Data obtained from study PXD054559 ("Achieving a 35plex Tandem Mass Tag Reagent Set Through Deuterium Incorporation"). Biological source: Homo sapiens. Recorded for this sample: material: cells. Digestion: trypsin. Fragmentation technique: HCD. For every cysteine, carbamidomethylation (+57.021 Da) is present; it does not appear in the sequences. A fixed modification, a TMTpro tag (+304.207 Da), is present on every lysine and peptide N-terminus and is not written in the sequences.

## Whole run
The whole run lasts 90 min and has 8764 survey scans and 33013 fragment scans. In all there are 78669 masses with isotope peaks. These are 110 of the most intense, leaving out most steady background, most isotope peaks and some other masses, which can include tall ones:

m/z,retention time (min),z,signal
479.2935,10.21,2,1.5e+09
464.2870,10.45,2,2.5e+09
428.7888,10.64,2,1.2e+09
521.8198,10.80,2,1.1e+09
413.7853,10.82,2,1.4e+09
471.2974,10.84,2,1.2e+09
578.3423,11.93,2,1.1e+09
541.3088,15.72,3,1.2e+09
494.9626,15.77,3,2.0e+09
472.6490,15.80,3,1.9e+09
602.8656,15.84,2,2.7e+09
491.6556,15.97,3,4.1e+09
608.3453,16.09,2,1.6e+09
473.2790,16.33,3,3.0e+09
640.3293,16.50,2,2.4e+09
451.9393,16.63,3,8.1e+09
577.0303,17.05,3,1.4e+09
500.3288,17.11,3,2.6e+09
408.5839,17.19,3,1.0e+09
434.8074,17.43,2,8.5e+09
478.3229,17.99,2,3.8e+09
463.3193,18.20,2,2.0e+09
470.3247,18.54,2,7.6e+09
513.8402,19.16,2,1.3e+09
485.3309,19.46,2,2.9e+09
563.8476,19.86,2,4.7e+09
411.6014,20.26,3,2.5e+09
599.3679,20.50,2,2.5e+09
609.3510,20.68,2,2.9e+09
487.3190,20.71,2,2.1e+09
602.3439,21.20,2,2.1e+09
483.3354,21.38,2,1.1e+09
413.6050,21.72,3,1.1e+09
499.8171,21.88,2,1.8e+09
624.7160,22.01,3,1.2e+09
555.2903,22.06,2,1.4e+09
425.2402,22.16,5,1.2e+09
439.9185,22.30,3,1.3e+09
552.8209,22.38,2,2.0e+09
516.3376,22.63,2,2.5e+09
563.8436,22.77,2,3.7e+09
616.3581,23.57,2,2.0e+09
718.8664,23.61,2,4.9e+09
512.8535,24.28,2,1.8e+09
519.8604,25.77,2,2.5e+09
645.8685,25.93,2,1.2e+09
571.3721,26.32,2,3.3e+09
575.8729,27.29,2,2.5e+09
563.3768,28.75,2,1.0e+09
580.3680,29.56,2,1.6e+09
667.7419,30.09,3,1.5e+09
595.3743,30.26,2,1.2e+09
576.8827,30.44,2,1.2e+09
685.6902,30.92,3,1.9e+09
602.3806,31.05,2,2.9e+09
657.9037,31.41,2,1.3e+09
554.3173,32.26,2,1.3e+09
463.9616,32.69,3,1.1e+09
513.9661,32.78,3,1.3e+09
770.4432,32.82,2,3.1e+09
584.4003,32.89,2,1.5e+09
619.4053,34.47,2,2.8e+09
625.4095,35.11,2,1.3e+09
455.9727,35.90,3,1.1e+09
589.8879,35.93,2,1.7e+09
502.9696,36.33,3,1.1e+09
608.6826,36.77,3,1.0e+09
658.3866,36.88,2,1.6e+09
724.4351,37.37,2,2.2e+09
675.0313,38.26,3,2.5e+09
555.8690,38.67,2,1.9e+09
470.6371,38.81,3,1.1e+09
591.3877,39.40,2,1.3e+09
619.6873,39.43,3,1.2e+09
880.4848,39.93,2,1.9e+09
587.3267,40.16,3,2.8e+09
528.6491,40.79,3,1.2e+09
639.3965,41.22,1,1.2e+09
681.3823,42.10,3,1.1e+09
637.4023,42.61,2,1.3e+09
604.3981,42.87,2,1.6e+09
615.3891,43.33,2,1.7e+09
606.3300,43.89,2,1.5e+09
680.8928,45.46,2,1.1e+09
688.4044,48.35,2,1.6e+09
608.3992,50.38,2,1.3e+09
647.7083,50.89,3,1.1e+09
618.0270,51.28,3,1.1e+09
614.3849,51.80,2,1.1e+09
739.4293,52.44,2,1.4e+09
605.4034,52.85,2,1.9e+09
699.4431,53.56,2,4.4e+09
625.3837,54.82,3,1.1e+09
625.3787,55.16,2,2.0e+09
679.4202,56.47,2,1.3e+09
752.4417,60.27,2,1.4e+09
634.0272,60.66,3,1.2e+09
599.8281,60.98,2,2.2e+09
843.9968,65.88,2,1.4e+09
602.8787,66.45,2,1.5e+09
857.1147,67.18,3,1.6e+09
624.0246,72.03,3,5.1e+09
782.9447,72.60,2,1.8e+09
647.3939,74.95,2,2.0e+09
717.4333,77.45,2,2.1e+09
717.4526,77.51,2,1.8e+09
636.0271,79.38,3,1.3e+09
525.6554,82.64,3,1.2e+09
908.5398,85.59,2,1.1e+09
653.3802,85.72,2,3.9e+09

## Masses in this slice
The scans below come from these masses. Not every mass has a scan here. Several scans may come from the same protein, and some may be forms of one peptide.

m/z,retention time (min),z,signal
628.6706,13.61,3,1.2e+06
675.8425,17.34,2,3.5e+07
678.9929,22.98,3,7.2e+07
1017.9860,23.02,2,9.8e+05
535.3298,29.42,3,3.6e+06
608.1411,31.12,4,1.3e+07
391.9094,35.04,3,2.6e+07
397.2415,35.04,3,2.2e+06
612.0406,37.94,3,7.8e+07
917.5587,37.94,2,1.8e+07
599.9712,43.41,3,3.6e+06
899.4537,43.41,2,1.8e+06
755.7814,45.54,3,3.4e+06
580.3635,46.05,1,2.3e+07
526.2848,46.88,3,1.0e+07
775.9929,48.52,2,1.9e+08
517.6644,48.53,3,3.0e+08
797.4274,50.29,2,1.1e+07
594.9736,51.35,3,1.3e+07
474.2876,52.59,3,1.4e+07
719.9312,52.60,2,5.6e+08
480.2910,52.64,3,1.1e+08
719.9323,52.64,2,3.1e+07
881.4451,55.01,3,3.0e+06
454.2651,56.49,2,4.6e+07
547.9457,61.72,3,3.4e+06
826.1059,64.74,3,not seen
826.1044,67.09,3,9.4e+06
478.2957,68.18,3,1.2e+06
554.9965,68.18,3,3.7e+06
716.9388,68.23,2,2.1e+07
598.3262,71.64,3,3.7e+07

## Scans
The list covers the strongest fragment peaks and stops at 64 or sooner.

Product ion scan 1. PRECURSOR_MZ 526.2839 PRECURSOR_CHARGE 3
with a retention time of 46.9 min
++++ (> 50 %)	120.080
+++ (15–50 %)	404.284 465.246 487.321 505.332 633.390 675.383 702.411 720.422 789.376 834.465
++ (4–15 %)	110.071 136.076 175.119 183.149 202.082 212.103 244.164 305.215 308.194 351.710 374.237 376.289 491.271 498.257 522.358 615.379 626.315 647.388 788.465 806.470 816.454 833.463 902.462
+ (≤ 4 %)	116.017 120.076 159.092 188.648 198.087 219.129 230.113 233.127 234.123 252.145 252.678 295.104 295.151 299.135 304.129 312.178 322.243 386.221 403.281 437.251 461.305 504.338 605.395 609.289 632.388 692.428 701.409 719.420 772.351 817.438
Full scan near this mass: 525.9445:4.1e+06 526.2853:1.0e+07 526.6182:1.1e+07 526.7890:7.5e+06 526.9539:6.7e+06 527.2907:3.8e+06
Fragment ions:
mz,ion
465.246,b1
789.376,y5
675.383,b3
136.076,immonium Y
175.119,y1
902.462,y6
626.315,y4
498.257,y3
110.071,immonium H
305.215,cleaved tag
788.465,b4
647.388,a3
437.251,a1
312.178,y2
295.151,y2-NH3
609.289,y4-NH3
159.092,immonium W
772.351,y5-NH3
Sequence: CPLLYQWHR 99%
Source protein: LanC-like protein 2 (LANCL2, Q9NS86)

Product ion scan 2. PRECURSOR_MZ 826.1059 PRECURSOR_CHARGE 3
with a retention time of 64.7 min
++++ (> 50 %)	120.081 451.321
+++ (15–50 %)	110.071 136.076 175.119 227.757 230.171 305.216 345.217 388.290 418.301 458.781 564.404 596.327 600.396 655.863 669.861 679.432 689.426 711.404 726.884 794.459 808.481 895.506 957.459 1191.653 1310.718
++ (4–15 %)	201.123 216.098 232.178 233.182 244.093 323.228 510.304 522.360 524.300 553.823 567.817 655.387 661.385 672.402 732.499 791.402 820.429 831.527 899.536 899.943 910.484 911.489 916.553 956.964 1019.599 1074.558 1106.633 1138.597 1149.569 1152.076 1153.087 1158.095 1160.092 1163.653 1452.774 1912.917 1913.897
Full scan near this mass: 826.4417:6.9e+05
Fragment ions:
mz,ion
451.321,y1
120.081,immonium F
305.216,cleaved tag
564.404,y2
596.327,b8 2+
345.217,b3 2+
794.459,y4
726.884,b10 2+
689.426,b3
679.432,y3
895.506,y5
669.861,b9 2+
1191.653,b8
458.781,b5 2+
957.459,b14 2+ iso1
791.402,b11 2+
567.817,b7 2+
244.093,int. NE
916.553,b5
956.964,b14 2+
1912.917,b14
216.098,int. NE-CO
524.300,b6 2+
1163.653,a8
672.402,b3-NH3
820.429,precursor-NH3 3+
1452.774,b10
899.536,b5-NH3
1138.597,y7
Sequence: RIDINMSGFNETDDLK 99%
Source protein: Plastin-3 (PLS3, P13797)

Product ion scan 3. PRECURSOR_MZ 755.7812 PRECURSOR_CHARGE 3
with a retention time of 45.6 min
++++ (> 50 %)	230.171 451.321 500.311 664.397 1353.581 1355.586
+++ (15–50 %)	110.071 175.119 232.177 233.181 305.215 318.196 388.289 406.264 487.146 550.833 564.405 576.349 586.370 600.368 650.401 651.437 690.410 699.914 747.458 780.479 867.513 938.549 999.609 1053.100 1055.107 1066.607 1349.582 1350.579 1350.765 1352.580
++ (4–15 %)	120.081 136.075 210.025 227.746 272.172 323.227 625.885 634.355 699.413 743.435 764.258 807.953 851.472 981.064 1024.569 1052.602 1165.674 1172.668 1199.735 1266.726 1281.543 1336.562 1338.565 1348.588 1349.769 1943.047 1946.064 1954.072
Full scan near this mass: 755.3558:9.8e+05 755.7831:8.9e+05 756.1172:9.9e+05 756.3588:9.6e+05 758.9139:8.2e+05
Fragment ions:
mz,ion
451.321,y1
500.311,b3 2+
664.397,b6 2+
305.215,cleaved tag
651.437,y3
867.513,y5
600.368,b5 2+
938.549,y6
550.833,b4 2+
564.405,y2
780.479,y4
699.914,b7 2+
1066.607,y7
999.609,b3
1266.726,y9
120.081,immonium F
851.472,b10 2+
743.435,b8 2+
1199.735,b5
807.953,b9 2+
1165.674,y8
Sequence: KFDTVQASESLK 99%
Source protein: tRNA (carboxymethyluridine(34)-5-O)-methyltransferase ALKBH8 (ALKBH8, Q96BT7)

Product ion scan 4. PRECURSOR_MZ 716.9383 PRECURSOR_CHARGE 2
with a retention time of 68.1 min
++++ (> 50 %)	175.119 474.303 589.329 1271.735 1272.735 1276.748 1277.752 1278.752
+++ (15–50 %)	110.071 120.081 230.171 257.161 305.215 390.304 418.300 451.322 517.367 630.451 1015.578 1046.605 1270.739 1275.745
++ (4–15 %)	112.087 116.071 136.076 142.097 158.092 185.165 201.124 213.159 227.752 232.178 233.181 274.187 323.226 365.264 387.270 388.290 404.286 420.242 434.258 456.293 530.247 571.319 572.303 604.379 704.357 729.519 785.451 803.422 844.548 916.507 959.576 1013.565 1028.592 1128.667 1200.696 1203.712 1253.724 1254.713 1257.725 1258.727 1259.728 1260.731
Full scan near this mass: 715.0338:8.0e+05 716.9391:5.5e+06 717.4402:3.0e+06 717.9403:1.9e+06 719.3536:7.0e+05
Fragment ions:
mz,ion
474.303,y4
175.119,y1
589.329,y5
418.300,b1
630.451,b3
1015.578,y9
305.215,cleaved tag
517.367,b2
390.304,a1
257.161,y2-NH3
1046.605,b7
959.576,b6
916.507,y8
729.519,b4
158.092,y1-NH3
803.422,y7
844.548,b5
274.187,y2
704.357,y6
1028.592,b7-H2O
112.087,immonium R-NH3
185.165,int. VL-CO
571.319,y5-H2O
213.159,int. VL
456.293,y4-H2O
201.124,int. SI
387.270,y3
572.303,y5-NH3
Sequence: IVLVDDSIVR 99%
Source protein: Amidophosphoribosyltransferase (PPAT, Q06203)

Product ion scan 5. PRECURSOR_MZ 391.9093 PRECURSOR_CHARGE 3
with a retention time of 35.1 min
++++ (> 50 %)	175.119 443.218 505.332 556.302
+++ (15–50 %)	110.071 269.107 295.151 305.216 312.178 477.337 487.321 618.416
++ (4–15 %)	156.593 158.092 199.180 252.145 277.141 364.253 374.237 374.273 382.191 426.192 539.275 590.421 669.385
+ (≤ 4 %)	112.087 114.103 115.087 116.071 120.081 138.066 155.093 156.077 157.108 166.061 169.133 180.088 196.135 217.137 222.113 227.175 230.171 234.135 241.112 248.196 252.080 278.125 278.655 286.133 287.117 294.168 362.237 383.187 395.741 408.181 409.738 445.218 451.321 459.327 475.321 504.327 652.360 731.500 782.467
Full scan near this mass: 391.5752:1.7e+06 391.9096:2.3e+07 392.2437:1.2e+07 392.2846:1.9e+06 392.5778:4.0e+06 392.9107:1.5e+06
Fragment ions:
mz,ion
505.332,b2
443.218,y3
556.302,y4
175.119,y1
618.416,b3
312.178,y2
110.071,immonium H
477.337,a2
305.216,cleaved tag
295.151,y2-NH3
269.107,int. MH
487.321,b2-H2O
669.385,y5
364.253,a1
590.421,a3
426.192,y3-NH3
158.092,y1-NH3
156.593,y2 2+
539.275,y4-NH3
199.180,int. LL-CO
382.191,int. IMH
731.500,b4
222.113,y3 2+
294.168,y2-H2O
112.087,immonium R-NH3
241.112,int. MH-CO
157.108,y1-H2O
278.655,y4 2+
227.175,int. LL
652.360,y5-NH3
782.467,y6
Sequence: SLLIMHR 99%
Source protein: Amidophosphoribosyltransferase (PPAT, Q06203)

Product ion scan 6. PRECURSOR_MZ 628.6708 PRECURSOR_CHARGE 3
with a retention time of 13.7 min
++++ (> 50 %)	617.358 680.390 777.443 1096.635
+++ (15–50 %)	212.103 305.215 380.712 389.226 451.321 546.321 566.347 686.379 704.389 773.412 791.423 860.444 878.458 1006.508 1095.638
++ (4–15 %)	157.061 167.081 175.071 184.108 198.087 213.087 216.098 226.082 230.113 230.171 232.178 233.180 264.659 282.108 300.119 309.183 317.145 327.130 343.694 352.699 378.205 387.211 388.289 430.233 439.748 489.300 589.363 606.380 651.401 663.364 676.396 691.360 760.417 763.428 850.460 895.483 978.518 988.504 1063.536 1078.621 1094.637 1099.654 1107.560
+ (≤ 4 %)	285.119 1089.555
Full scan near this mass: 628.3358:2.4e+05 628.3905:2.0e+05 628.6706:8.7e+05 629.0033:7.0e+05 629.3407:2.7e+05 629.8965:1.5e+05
Fragment ions:
mz,ion
777.443,y4
617.358,b4
680.390,y3
546.321,b3
566.347,y2
451.321,y1
389.226,y4 2+
704.389,b5
791.423,b6
878.458,b7
773.412,b6-H2O
380.712,y4-NH3 2+
686.379,b5-H2O
1006.508,b8
860.444,b7-H2O
305.215,cleaved tag
212.103,int. PN
663.364,y3-NH3
489.300,b2
216.098,int. SQ
589.363,a4
763.428,a6
184.108,int. PN-CO
1107.560,b9
850.460,a7
327.130,int. PND
439.748,y5 2+
157.061,int. SS-H2O
175.071,int. SS
198.087,int. SQ-H2O
676.396,a5
760.417,y4-NH3
988.504,b8-H2O
317.145,int. SQT
978.518,a8
230.113,int. QT
1089.555,b9-H2O
Sequence: PSGASSSQTPNDK 99%
Source protein: tRNA-uridine aminocarboxypropyltransferase 2 (DTWD2, Q8NBA8)

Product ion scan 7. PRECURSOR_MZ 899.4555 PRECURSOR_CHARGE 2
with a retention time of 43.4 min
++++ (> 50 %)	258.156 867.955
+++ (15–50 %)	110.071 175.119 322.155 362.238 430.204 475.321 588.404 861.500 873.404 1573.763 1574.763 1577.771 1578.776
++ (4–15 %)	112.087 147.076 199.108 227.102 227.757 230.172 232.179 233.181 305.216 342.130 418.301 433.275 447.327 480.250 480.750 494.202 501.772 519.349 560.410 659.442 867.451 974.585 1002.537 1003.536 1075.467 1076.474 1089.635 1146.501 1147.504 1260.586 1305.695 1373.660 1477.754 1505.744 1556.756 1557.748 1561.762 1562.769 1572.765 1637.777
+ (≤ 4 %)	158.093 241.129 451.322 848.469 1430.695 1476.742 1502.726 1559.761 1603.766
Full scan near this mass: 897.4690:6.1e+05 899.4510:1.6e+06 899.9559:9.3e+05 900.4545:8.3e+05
Fragment ions:
mz,ion
258.156,y2-CH4SO
430.204,y4-CH4SO
322.155,y2
861.500,b6
873.404,y8-CH4SO
175.119,y1
588.404,b3
475.321,b2
362.238,b1
305.216,cleaved tag
659.442,b4
494.202,y4
447.327,a2
1147.504,y11-CH4SO iso1
1146.501,y11-CH4SO
974.585,b7
1076.474,y10-CH4SO iso1
867.451,precursor-CH4SO 2+
112.087,immonium R-NH3
1075.467,y10-CH4SO
560.410,a3
158.093,y1-NH3
1476.742,b12
Sequence: GLLASDLNTDGDM[Oxidation]R 99%
Source protein: Transcriptional repressor p66-alpha (GATAD2A, Q86YP4)

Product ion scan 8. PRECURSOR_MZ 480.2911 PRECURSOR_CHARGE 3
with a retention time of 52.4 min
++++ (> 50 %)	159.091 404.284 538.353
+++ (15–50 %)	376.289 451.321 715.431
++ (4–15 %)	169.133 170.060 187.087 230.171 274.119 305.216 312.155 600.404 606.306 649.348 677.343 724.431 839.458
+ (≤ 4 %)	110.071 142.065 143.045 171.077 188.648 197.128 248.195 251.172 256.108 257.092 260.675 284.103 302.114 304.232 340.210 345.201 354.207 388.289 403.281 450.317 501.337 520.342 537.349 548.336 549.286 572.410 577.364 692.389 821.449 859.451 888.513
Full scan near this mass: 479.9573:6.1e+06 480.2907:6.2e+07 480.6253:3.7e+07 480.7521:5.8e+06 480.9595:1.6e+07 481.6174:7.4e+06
Fragment ions:
mz,ion
404.284,b1
159.091,immonium W
538.353,y2
451.321,y1
715.431,b4
376.289,a1
305.216,cleaved tag
312.155,int. PVD
600.404,b3
274.119,int. WS
724.431,y3
169.133,int. PV-CO
839.458,y4
572.410,a3
354.207,y3-NH3 2+
501.337,b2
302.114,int. DW
520.342,y2-H2O
197.128,int. PV
256.108,int. WS-H2O
260.675,y2-H2O 2+
821.449,y4-H2O
Sequence: VPVDWSK 99%
Source protein: Plastin-3 (PLS3, P13797)

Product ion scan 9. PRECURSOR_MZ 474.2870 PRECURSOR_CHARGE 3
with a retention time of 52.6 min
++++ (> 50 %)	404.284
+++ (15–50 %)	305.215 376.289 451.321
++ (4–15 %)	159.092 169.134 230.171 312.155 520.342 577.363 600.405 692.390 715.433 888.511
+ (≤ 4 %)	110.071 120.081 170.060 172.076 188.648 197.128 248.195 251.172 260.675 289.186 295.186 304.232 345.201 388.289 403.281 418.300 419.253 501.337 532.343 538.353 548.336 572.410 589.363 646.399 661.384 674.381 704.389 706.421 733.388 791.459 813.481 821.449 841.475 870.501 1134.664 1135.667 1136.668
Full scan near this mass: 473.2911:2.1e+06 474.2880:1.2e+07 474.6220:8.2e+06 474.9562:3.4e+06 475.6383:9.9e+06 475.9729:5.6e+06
Relative to scan 8, this peptide measures about 18.01 Da lighter. Recurring here: scan 8's b1, b2, b3, b4 and y1. Shifted by that mass: that scan's y2 to 520.342, y3 to 706.421, y4 to 821.449.
Fragment ions:
mz,ion
404.284,b1
376.289,a1
451.321,y1
305.215,cleaved tag
159.092,immonium W
169.134,int. PV-CO
520.342,y2
600.405,b3
312.155,int. PVD
715.433,b4
821.449,y4
197.128,int. PV
572.410,a3
260.675,y2 2+
706.421,y3
345.201,y3-NH3 2+
501.337,b2
Sequence: VPVDWS[Dehydrated]K 90%
Source protein: Plastin-3 (PLS3, P13797)

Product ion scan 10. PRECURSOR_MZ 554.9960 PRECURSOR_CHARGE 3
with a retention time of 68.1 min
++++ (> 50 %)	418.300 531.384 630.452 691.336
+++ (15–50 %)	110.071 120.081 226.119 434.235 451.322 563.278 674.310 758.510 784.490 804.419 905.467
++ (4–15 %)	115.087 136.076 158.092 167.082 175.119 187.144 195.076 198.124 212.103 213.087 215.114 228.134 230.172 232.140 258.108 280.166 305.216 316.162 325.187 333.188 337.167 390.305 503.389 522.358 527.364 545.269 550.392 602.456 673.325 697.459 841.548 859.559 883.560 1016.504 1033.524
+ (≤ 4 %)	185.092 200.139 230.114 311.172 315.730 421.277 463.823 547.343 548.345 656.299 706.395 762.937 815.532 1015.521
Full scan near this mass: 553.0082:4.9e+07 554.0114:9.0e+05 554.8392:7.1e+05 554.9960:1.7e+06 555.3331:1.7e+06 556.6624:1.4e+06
Fragment ions:
mz,ion
531.384,b2
418.300,b1
691.336,y6
630.452,b3
563.278,y5
905.467,y8
434.235,y4
758.510,b4
674.310,y6-NH3
804.419,y7
212.103,int. QT-H2O
841.548,b5-H2O
390.305,a1
305.216,cleaved tag
673.325,y6-H2O
175.119,y1
859.559,b5
337.167,y6-H2O 2+
333.188,y3
158.092,y1-NH3
232.140,y2
503.389,a2
215.114,y2-NH3
316.162,y3-NH3
1016.504,y9-NH3
1033.524,y9
602.456,a3
228.134,int. VQ
545.269,y5-H2O
258.108,int. QE
230.114,int. QT
200.139,int. VQ-CO
1015.521,y9-H2O
Sequence: LLVQTIQETTGR 99%
Source protein: WD repeat-containing protein 81 (WDR81, Q562E7)

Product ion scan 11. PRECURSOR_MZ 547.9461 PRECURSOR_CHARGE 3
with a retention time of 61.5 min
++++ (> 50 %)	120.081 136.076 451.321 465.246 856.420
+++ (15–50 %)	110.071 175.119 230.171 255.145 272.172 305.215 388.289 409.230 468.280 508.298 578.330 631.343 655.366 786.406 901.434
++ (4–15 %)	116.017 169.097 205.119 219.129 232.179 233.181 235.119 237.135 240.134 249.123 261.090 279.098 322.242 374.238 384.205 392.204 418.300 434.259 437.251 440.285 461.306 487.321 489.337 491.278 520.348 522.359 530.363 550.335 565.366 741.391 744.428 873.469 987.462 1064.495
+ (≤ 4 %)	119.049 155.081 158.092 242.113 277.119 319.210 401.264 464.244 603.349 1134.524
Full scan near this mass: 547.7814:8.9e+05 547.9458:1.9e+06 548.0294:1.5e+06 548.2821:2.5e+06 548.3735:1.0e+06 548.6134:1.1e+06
Fragment ions:
mz,ion
136.076,immonium Y
465.246,b1
120.081,immonium F
856.420,b4
110.071,immonium H
578.330,b2
272.172,y2
305.215,cleaved tag
655.366,y5
508.298,y4
786.406,y6
409.230,y3
175.119,y1
901.434,y7
255.145,y2-NH3
550.335,a2
437.251,a1
987.462,b5
1064.495,y8
279.098,int. YD
205.119,y3 2+
384.205,int. FVH
392.204,y3-NH3
741.391,b3
235.119,int. HP
237.135,int. VH
491.278,y4-NH3
1134.524,b6
158.092,y1-NH3
Sequence: CIYDMFVHPR 99%
Source protein: Histone-lysine N-methyltransferase SETD7 (SETD7, Q8WTS6)

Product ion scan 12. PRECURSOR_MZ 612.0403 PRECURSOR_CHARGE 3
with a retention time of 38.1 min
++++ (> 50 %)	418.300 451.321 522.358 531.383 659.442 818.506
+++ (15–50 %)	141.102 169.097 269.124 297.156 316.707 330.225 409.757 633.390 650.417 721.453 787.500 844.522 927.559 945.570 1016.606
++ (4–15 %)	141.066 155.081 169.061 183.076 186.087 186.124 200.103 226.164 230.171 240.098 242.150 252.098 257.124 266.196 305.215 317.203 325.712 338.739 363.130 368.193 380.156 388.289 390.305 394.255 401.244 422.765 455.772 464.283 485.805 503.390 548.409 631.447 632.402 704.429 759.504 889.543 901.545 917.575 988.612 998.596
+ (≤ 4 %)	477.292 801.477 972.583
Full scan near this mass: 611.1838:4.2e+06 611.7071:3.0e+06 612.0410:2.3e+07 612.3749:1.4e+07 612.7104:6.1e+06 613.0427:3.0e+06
Fragment ions:
mz,ion
531.383,b2
659.442,b3
522.358,y2
818.506,y5
418.300,b1
451.321,y1
650.417,y3
721.453,y4
141.102,int. AP-CO
169.097,int. AP
297.156,int. PAQ
945.570,b6
787.500,b4
633.390,y3-NH3
409.757,y5 2+
1016.606,b7
844.522,b5
927.559,b6-H2O
305.215,cleaved tag
390.305,a1
998.596,b7-H2O
631.447,a3
917.575,a6
368.193,int. APAQ
200.103,int. AQ
401.244,y5-NH3 2+
988.612,a7
186.087,int. QG
257.124,int. QQ
242.150,int. LQ
226.164,y1 2+
704.429,y4-NH3
632.402,y3-H2O
503.390,a2
889.543,y6
325.712,y3 2+
759.504,a4
801.477,y5-NH3
972.583,y7-H2O
Sequence: LLQQGTAPAQAK 99%
Source protein: Transcriptional repressor p66-alpha (GATAD2A, Q86YP4)

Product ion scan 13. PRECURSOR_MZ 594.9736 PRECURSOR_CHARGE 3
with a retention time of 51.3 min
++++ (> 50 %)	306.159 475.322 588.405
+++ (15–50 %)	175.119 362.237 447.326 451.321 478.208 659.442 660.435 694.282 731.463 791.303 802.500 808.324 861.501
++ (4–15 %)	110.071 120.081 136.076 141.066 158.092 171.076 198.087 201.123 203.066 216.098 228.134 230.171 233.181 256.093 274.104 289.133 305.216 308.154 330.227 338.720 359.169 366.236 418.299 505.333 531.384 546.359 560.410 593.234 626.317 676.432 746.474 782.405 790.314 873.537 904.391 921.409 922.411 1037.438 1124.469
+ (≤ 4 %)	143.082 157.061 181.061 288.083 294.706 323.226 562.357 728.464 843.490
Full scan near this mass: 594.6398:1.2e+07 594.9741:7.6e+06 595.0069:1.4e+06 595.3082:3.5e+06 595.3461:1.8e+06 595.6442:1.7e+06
Fragment ions:
mz,ion
306.159,y2
475.322,b2
588.405,b3
861.501,b6
478.208,y4
659.442,b4
808.324,y7
362.237,b1
175.119,y1
694.282,y6
791.303,y7-NH3
447.326,a2
593.234,y5
256.093,int. ASD-H2O
305.216,cleaved tag
790.314,y7-H2O
560.410,a3
289.133,y2-NH3
922.411,y8 iso1
216.098,int. NT
921.409,y8
158.092,y1-NH3
746.474,b5
203.066,int. SD
904.391,y8-NH3
198.087,int. NT-H2O
274.104,int. ASD
228.134,int. LN
843.490,b6-H2O
728.464,b5-H2O
288.083,int. DGD
Sequence: GLLASDLNTDGDMR with an M+1 precursor 99%
Source protein: Transcriptional repressor p66-alpha (GATAD2A, Q86YP4)

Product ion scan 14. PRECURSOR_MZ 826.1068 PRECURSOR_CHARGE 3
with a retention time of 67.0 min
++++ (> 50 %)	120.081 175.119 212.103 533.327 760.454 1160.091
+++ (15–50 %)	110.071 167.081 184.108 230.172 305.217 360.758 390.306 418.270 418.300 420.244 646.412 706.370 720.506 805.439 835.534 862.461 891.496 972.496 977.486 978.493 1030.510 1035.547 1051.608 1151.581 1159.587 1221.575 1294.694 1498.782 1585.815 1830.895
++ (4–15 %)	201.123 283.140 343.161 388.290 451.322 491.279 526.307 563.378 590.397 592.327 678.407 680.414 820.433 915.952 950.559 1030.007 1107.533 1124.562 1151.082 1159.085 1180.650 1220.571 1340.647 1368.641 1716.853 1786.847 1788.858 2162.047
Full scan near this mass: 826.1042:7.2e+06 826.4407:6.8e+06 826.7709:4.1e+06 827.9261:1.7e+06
Fragment ions:
mz,ion
120.081,immonium F
533.327,b2
760.454,b4
175.119,y1
418.300,b1
720.506,y3
305.217,cleaved tag
835.534,y4
1585.815,y11
646.412,b3
360.758,y3 2+
1498.782,y10
390.306,a1
1051.608,y6
891.496,b5
1830.895,y13
418.270,y4 2+
1294.694,y8
1030.510,y15 2+ iso1
972.496,y14 2+
1035.547,b7
1716.853,y12
1030.007,y15 2+
526.307,y6 2+
915.952,y13 2+
950.559,y5
343.161,int. DIN
1180.650,y7
820.433,precursor-NH3 3+
590.397,y2-NH3
Sequence: IDINMSGFNETDDLKR 99%
Source protein: Plastin-3 (PLS3, P13797)

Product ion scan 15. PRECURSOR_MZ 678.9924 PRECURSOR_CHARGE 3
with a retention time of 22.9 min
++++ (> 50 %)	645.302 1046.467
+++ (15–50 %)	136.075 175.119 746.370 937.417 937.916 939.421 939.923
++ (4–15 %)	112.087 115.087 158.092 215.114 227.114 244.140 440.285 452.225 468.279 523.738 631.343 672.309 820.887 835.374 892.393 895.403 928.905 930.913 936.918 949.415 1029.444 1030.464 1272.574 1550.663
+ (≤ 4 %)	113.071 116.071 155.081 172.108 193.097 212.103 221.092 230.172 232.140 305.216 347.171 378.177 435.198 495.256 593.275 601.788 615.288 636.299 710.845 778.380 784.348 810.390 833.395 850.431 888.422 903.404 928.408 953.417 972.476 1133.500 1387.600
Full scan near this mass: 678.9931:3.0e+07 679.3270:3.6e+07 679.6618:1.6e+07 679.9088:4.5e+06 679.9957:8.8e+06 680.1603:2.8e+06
Fragment ions:
mz,ion
645.302,y12 2+
1046.467,y10
136.075,immonium Y
746.370,b3
175.119,y1
468.279,b1
949.415,y9
158.092,y1-NH3
672.309,y6
523.738,y10 2+
112.087,immonium R-NH3
215.114,y2-NH3
244.140,int. SR
892.393,y8
820.887,b12 2+
835.374,y7
631.343,b2
452.225,y4
1029.444,y10-NH3
1272.574,y12-NH3
440.285,a1
1550.663,y14-NH3
710.845,b10 2+
193.097,int. GY-CO
636.299,y12-H2O 2+
615.288,y5
495.256,b5 2+
593.275,y11-NH3 2+
1387.600,y13-NH3
212.103,int. PGG
972.476,b5-NH3
232.140,y2
305.216,cleaved tag
833.395,b4
378.177,y3-NH3
155.081,int. PG
221.092,int. GY
601.788,y11 2+
435.198,y4-NH3
784.348,y14 2+
Sequence: YYDSRPGGYGYGYGR 99%
Source protein: RNA-binding protein 3 (RBM3, P98179)

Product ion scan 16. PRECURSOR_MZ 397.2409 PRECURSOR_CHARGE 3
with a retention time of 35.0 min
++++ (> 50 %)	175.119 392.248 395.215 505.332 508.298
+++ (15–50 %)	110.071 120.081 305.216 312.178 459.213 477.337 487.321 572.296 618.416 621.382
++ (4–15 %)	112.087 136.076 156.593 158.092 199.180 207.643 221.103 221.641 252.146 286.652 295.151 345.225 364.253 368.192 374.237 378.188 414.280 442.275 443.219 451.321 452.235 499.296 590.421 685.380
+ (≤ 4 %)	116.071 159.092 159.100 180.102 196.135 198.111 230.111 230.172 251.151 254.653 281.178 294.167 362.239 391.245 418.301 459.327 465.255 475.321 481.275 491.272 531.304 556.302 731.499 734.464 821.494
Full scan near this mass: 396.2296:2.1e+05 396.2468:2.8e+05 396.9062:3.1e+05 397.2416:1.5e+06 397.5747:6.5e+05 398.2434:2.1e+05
Compared with scan 5, the neutral mass is about 15.99 Da heavier. Recurring here: scan 5's b2, b3, b4, y1, y2 and y2 2+. Shifted by that mass, divided by the ion's charge: that scan's y3 to 459.213, y3 2+ to 230.111, y4 to 572.296, y4 2+ to 286.652, y5 to 685.380.
Fragment ions:
mz,ion
505.332,b2
392.248,b1
508.298,b6 2+
395.215,y3-CH4SO
175.119,y1
618.416,b3
110.071,immonium H
459.213,y3
312.178,y2
572.296,y4
477.337,a2
621.382,y5-CH4SO
487.321,b2-H2O
305.216,cleaved tag
364.253,a1
590.421,a3
295.151,y2-NH3
158.092,y1-NH3
112.087,immonium R-NH3
685.380,y5
286.652,y4 2+
156.593,y2 2+
499.296,b6-H2O 2+
230.111,y3 2+
731.499,b4
254.653,y4-CH4SO 2+
198.111,y3-CH4SO 2+
734.464,y6-CH4SO
294.167,y2-H2O
Sequence: SLLIM[Oxidation]HR 99%
Source protein: Amidophosphoribosyltransferase (PPAT, Q06203)

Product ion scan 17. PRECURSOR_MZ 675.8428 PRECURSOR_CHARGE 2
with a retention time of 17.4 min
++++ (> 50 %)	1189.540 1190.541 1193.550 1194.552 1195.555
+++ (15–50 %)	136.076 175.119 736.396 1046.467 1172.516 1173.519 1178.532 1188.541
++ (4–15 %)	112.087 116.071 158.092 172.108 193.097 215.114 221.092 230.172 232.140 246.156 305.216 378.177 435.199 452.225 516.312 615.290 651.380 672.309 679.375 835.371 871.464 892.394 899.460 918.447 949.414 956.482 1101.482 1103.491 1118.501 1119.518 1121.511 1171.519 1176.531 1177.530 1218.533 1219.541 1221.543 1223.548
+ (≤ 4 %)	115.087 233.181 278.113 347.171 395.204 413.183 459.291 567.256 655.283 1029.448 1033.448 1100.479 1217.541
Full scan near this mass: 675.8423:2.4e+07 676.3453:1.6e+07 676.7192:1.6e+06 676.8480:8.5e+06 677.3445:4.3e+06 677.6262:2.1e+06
Relative to scan 15, this peptide measures about 684.28 Da lighter. Recurring here: scan 15's y1, y2, y4, y5, y6, y7, y8 and y9.
Fragment ions:
mz,ion
136.076,immonium Y
175.119,y1
736.396,b5
956.482,b7
305.216,cleaved tag
949.414,y9
158.092,y1-NH3
672.309,y6
215.114,y2-NH3
679.375,b4
899.460,b6
112.087,immonium R-NH3
892.394,y8
516.312,b3
452.225,y4
871.464,a6
378.177,y3-NH3
835.371,y7
435.199,y4-NH3
651.380,a4
232.140,y2
615.290,y5
655.283,y6-NH3
459.291,b2
278.113,int. GGY
395.204,y3
Sequence: PGGYGYGYGR 99%
Source protein: RNA-binding protein 3 (RBM3, P98179)

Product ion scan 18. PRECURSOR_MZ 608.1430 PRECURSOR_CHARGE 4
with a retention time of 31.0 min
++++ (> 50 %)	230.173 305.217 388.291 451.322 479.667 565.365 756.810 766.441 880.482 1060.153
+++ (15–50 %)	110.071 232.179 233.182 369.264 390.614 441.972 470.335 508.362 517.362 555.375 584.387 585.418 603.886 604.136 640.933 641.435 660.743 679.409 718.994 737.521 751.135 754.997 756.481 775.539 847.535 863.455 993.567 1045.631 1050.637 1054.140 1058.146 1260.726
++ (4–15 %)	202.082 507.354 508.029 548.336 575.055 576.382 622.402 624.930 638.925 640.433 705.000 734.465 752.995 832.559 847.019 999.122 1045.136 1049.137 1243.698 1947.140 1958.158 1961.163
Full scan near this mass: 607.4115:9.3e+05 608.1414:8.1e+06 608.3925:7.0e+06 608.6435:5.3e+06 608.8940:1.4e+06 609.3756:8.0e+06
Fragment ions:
mz,ion
451.322,y1
305.217,cleaved tag
565.365,y2
766.441,y4
880.482,y5
479.667,b5 3+
555.375,b7 3+
603.886,precursor-NH3 4+
1260.726,y9
679.409,y3
604.136,precursor-NH3 4+ iso1
517.362,b6 3+
718.994,b5 2+
585.418,b2 2+
737.521,b1
993.567,y6
863.455,y5-NH3
584.387,b8 3+
390.614,b2 3+
441.972,b4 3+
369.264,b1 2+
775.539,b6 2+
832.559,b7 2+
622.402,b9 3+
1243.698,y9-NH3
202.082,int. NS
847.019,y10 2+
548.336,y2-NH3
Sequence: KKPGLLNSNNK 99%
Source protein: MYND-type zinc finger-containing chromatin reader ZMYND8 (ZMYND8, Q9ULU4)

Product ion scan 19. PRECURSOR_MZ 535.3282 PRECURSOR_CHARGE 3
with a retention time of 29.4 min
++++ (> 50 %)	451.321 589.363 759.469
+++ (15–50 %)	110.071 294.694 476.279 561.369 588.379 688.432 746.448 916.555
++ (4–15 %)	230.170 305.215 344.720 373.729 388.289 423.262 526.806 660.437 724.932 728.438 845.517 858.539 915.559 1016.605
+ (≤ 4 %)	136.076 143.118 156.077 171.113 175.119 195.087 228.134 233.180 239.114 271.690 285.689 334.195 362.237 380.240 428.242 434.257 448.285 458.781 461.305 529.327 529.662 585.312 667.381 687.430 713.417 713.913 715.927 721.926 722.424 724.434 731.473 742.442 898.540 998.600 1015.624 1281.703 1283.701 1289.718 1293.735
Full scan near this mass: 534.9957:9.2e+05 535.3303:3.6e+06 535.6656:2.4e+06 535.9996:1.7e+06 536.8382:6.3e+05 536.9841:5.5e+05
Fragment ions:
mz,ion
589.363,b3
451.321,y1
759.469,b5
476.279,b2
294.694,y2 2+
688.432,b4
110.071,immonium H
746.448,y4
588.379,y2
561.369,a3
916.555,y6
305.215,cleaved tag
373.729,y4 2+
858.539,b6
845.517,y5
915.559,b7
660.437,a4
1016.605,b8
728.438,y4-H2O
423.262,y5 2+
143.118,int. VA-CO
458.781,y6 2+
362.237,b1
239.114,int. TH
1015.624,y7
998.600,b8-H2O
171.113,int. VA
448.285,a2
529.662,precursor-H2O 3+ iso1
228.134,int. NL
731.473,a5
898.540,b7-NH3
529.327,precursor-H2O 3+
742.442,b5-NH3
Sequence: GNLVAVGTHK 90%
Source protein: Fizzy-related protein homolog (FZR1, Q9UM11)

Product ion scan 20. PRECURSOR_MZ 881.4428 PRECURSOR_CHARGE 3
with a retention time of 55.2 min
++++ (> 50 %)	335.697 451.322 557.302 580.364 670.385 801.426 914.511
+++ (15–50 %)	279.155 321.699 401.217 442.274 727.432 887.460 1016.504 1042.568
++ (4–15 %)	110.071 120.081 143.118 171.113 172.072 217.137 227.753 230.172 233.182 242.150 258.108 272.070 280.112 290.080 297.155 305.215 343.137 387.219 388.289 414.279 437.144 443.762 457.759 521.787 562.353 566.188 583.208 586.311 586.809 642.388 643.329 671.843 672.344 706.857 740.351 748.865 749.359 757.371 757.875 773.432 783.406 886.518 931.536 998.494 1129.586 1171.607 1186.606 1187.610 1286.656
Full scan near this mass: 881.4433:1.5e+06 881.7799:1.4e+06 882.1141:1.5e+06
Fragment ions:
mz,ion
801.426,b4
557.302,b2
670.385,b3
451.322,y1
580.364,y2
335.697,b3 2+
914.511,b5
401.217,b4 2+
887.460,y4
727.432,y3
279.155,b2 2+
1016.504,y5
1042.568,b6
442.274,b1
305.215,cleaved tag
521.787,b6 2+
457.759,b5 2+
998.494,y5-H2O
886.518,a5
586.809,b7 2+ iso1
1171.607,b7
562.353,y2-H2O
773.432,a4
120.081,immonium F
586.311,b7 2+
642.388,a3
258.108,int. QE
172.072,int. NG
757.371,b11 2+
242.150,int. IQ
414.279,a1
748.865,b11-NH3 2+
110.071,immonium H
1129.586,y6
783.406,b4-H2O
672.344,b9 2+ iso1
671.843,b9 2+
643.329,b8 2+
290.080,int. EC
143.118,int. GL-CO
1186.606,y7
171.113,int. GL
272.070,int. EC-H2O
343.137,int. NGNG
Sequence: HDIMIQENGNGLECFEK 99%
Source protein: Amidophosphoribosyltransferase (PPAT, Q06203)

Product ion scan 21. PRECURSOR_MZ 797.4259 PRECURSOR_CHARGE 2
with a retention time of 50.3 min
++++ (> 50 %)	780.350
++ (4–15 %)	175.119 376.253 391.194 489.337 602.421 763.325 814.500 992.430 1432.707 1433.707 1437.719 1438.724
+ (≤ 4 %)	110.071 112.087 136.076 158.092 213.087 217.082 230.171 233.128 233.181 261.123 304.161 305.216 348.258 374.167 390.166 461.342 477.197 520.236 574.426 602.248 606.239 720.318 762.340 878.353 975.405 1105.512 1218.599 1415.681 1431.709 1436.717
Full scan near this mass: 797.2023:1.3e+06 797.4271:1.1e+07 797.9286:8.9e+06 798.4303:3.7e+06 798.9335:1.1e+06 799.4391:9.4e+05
Fragment ions:
mz,ion
780.350,y6
489.337,b2
814.500,b5
602.421,b3
376.253,b1
175.119,y1
391.194,y3
763.325,y6-NH3
992.430,y8
390.166,int. PYE
762.340,y6-H2O
305.216,cleaved tag
348.258,a1
261.123,int. PY
233.128,int. PY-CO
1218.599,y10
574.426,a3
1105.512,y9
461.342,a2
158.092,y1-NH3
477.197,int. PYES
975.405,y8-NH3
213.087,int. PD
136.076,immonium Y
602.248,int. PDPYE
606.239,int. PYESE
878.353,y7-NH3
374.167,y3-NH3
520.236,y4
304.161,y2
217.082,int. ES
112.087,immonium R-NH3
Sequence: ALLPDPYESER 99%
Source protein: Histone-lysine N-methyltransferase SETD7 (SETD7, Q8WTS6)

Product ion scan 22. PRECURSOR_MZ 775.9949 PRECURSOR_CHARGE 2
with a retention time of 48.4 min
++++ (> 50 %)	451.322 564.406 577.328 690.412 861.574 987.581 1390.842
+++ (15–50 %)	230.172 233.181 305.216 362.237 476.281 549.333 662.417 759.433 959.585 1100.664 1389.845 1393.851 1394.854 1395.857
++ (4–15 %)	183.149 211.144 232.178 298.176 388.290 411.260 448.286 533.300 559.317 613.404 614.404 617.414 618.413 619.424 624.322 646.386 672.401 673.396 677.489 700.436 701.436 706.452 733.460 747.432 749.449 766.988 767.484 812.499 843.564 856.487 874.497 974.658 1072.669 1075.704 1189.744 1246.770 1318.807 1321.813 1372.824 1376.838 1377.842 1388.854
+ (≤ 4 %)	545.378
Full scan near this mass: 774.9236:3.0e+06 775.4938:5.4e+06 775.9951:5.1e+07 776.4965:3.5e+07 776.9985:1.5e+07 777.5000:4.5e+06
Fragment ions:
mz,ion
451.322,y1
690.412,b4
577.328,b3
861.574,y5
564.406,y2
987.581,b7
662.417,a4
1100.664,b8
476.281,b2
549.333,a3
759.433,b5-H2O
305.216,cleaved tag
362.237,b1
959.585,a7
672.401,b4-H2O
974.658,y6
767.484,precursor-NH3 2+
559.317,b3-H2O
677.489,y3
298.176,int. ISP
1075.704,y7
874.497,b6
448.286,a2
211.144,int. PI
1072.669,a8
183.149,int. PI-CO
766.988,precursor-H2O 2+
856.487,b6-H2O
1189.744,y8
843.564,y5-H2O
411.260,int. ISPI
Sequence: GNTISPIIK 99%
Source protein: Amidophosphoribosyltransferase (PPAT, Q06203)

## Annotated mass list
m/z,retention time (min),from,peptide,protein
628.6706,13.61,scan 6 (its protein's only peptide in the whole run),PSGASSSQTPNDK,DTWD2 (rests on one peptide)
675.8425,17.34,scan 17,PGGYGYGYGR,RBM3
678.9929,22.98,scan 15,YYDSRPGGYGYGYGR,RBM3
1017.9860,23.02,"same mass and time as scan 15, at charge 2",YYDSRPGGYGYGYGR,RBM3
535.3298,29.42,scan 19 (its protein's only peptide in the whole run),GNLVAVGTHK,FZR1 (rests on one peptide)
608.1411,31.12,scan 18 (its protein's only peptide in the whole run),KKPGLLNSNNK,ZMYND8 (rests on one peptide)
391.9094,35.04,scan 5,SLLIMHR,PPAT
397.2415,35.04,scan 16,SLLIM[Oxidation]HR,PPAT
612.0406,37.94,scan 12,LLQQGTAPAQAK,GATAD2A
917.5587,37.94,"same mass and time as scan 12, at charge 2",LLQQGTAPAQAK,GATAD2A
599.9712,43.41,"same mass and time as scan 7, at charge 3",GLLASDLNTDGDM[Oxidation]R,GATAD2A
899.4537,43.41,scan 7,GLLASDLNTDGDM[Oxidation]R,GATAD2A
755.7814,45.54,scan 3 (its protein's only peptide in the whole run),KFDTVQASESLK,ALKBH8 (rests on one peptide)
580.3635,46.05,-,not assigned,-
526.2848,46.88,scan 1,CPLLYQWHR,LANCL2
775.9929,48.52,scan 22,GNTISPIIK,PPAT
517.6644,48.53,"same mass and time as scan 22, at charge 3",GNTISPIIK,PPAT
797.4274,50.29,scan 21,ALLPDPYESER,SETD7
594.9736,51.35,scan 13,GLLASDLNTDGDMR with an M+1 precursor,GATAD2A
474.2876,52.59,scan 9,VPVDWS[Dehydrated]K,PLS3
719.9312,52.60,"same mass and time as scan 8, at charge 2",VPVDWSK,PLS3
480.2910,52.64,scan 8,VPVDWSK,PLS3
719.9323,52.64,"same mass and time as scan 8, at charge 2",VPVDWSK,PLS3
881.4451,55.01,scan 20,HDIMIQENGNGLECFEK,PPAT
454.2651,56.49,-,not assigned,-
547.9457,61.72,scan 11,CIYDMFVHPR,SETD7
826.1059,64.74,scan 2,RIDINMSGFNETDDLK,PLS3
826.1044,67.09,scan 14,IDINMSGFNETDDLKR,PLS3
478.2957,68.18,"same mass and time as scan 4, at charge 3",IVLVDDSIVR,PPAT
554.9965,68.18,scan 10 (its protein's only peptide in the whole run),LLVQTIQETTGR,WDR81 (rests on one peptide)
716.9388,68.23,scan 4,IVLVDDSIVR,PPAT
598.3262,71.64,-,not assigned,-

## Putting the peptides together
- Scans 2, 8, 9 and 14: 3 peptides of Plastin-3 (PLS3, P13797). These scans cover residues 320-336 and 438-444 of its 630 residues.
- Scans 4, 5, 16, 20 and 22: 4 peptides of Amidophosphoribosyltransferase (PPAT, Q06203). These scans cover residues 185-191, 385-403 and 483-499 of its 517 residues.
- Scans 7, 12 and 13: 2 peptides of Transcriptional repressor p66-alpha (GATAD2A, Q86YP4). These scans cover residues 34-47 and 476-487 of its 633 residues.
- Scans 11 and 21: 2 peptides of Histone-lysine N-methyltransferase SETD7 (SETD7, Q8WTS6). These scans cover residues 205-215 and 303-312 of its 366 residues.
- Scans 15 and 17: 2 peptides of RNA-binding protein 3 (RBM3, P98179). These scans cover residues 117-131 of its 157 residues.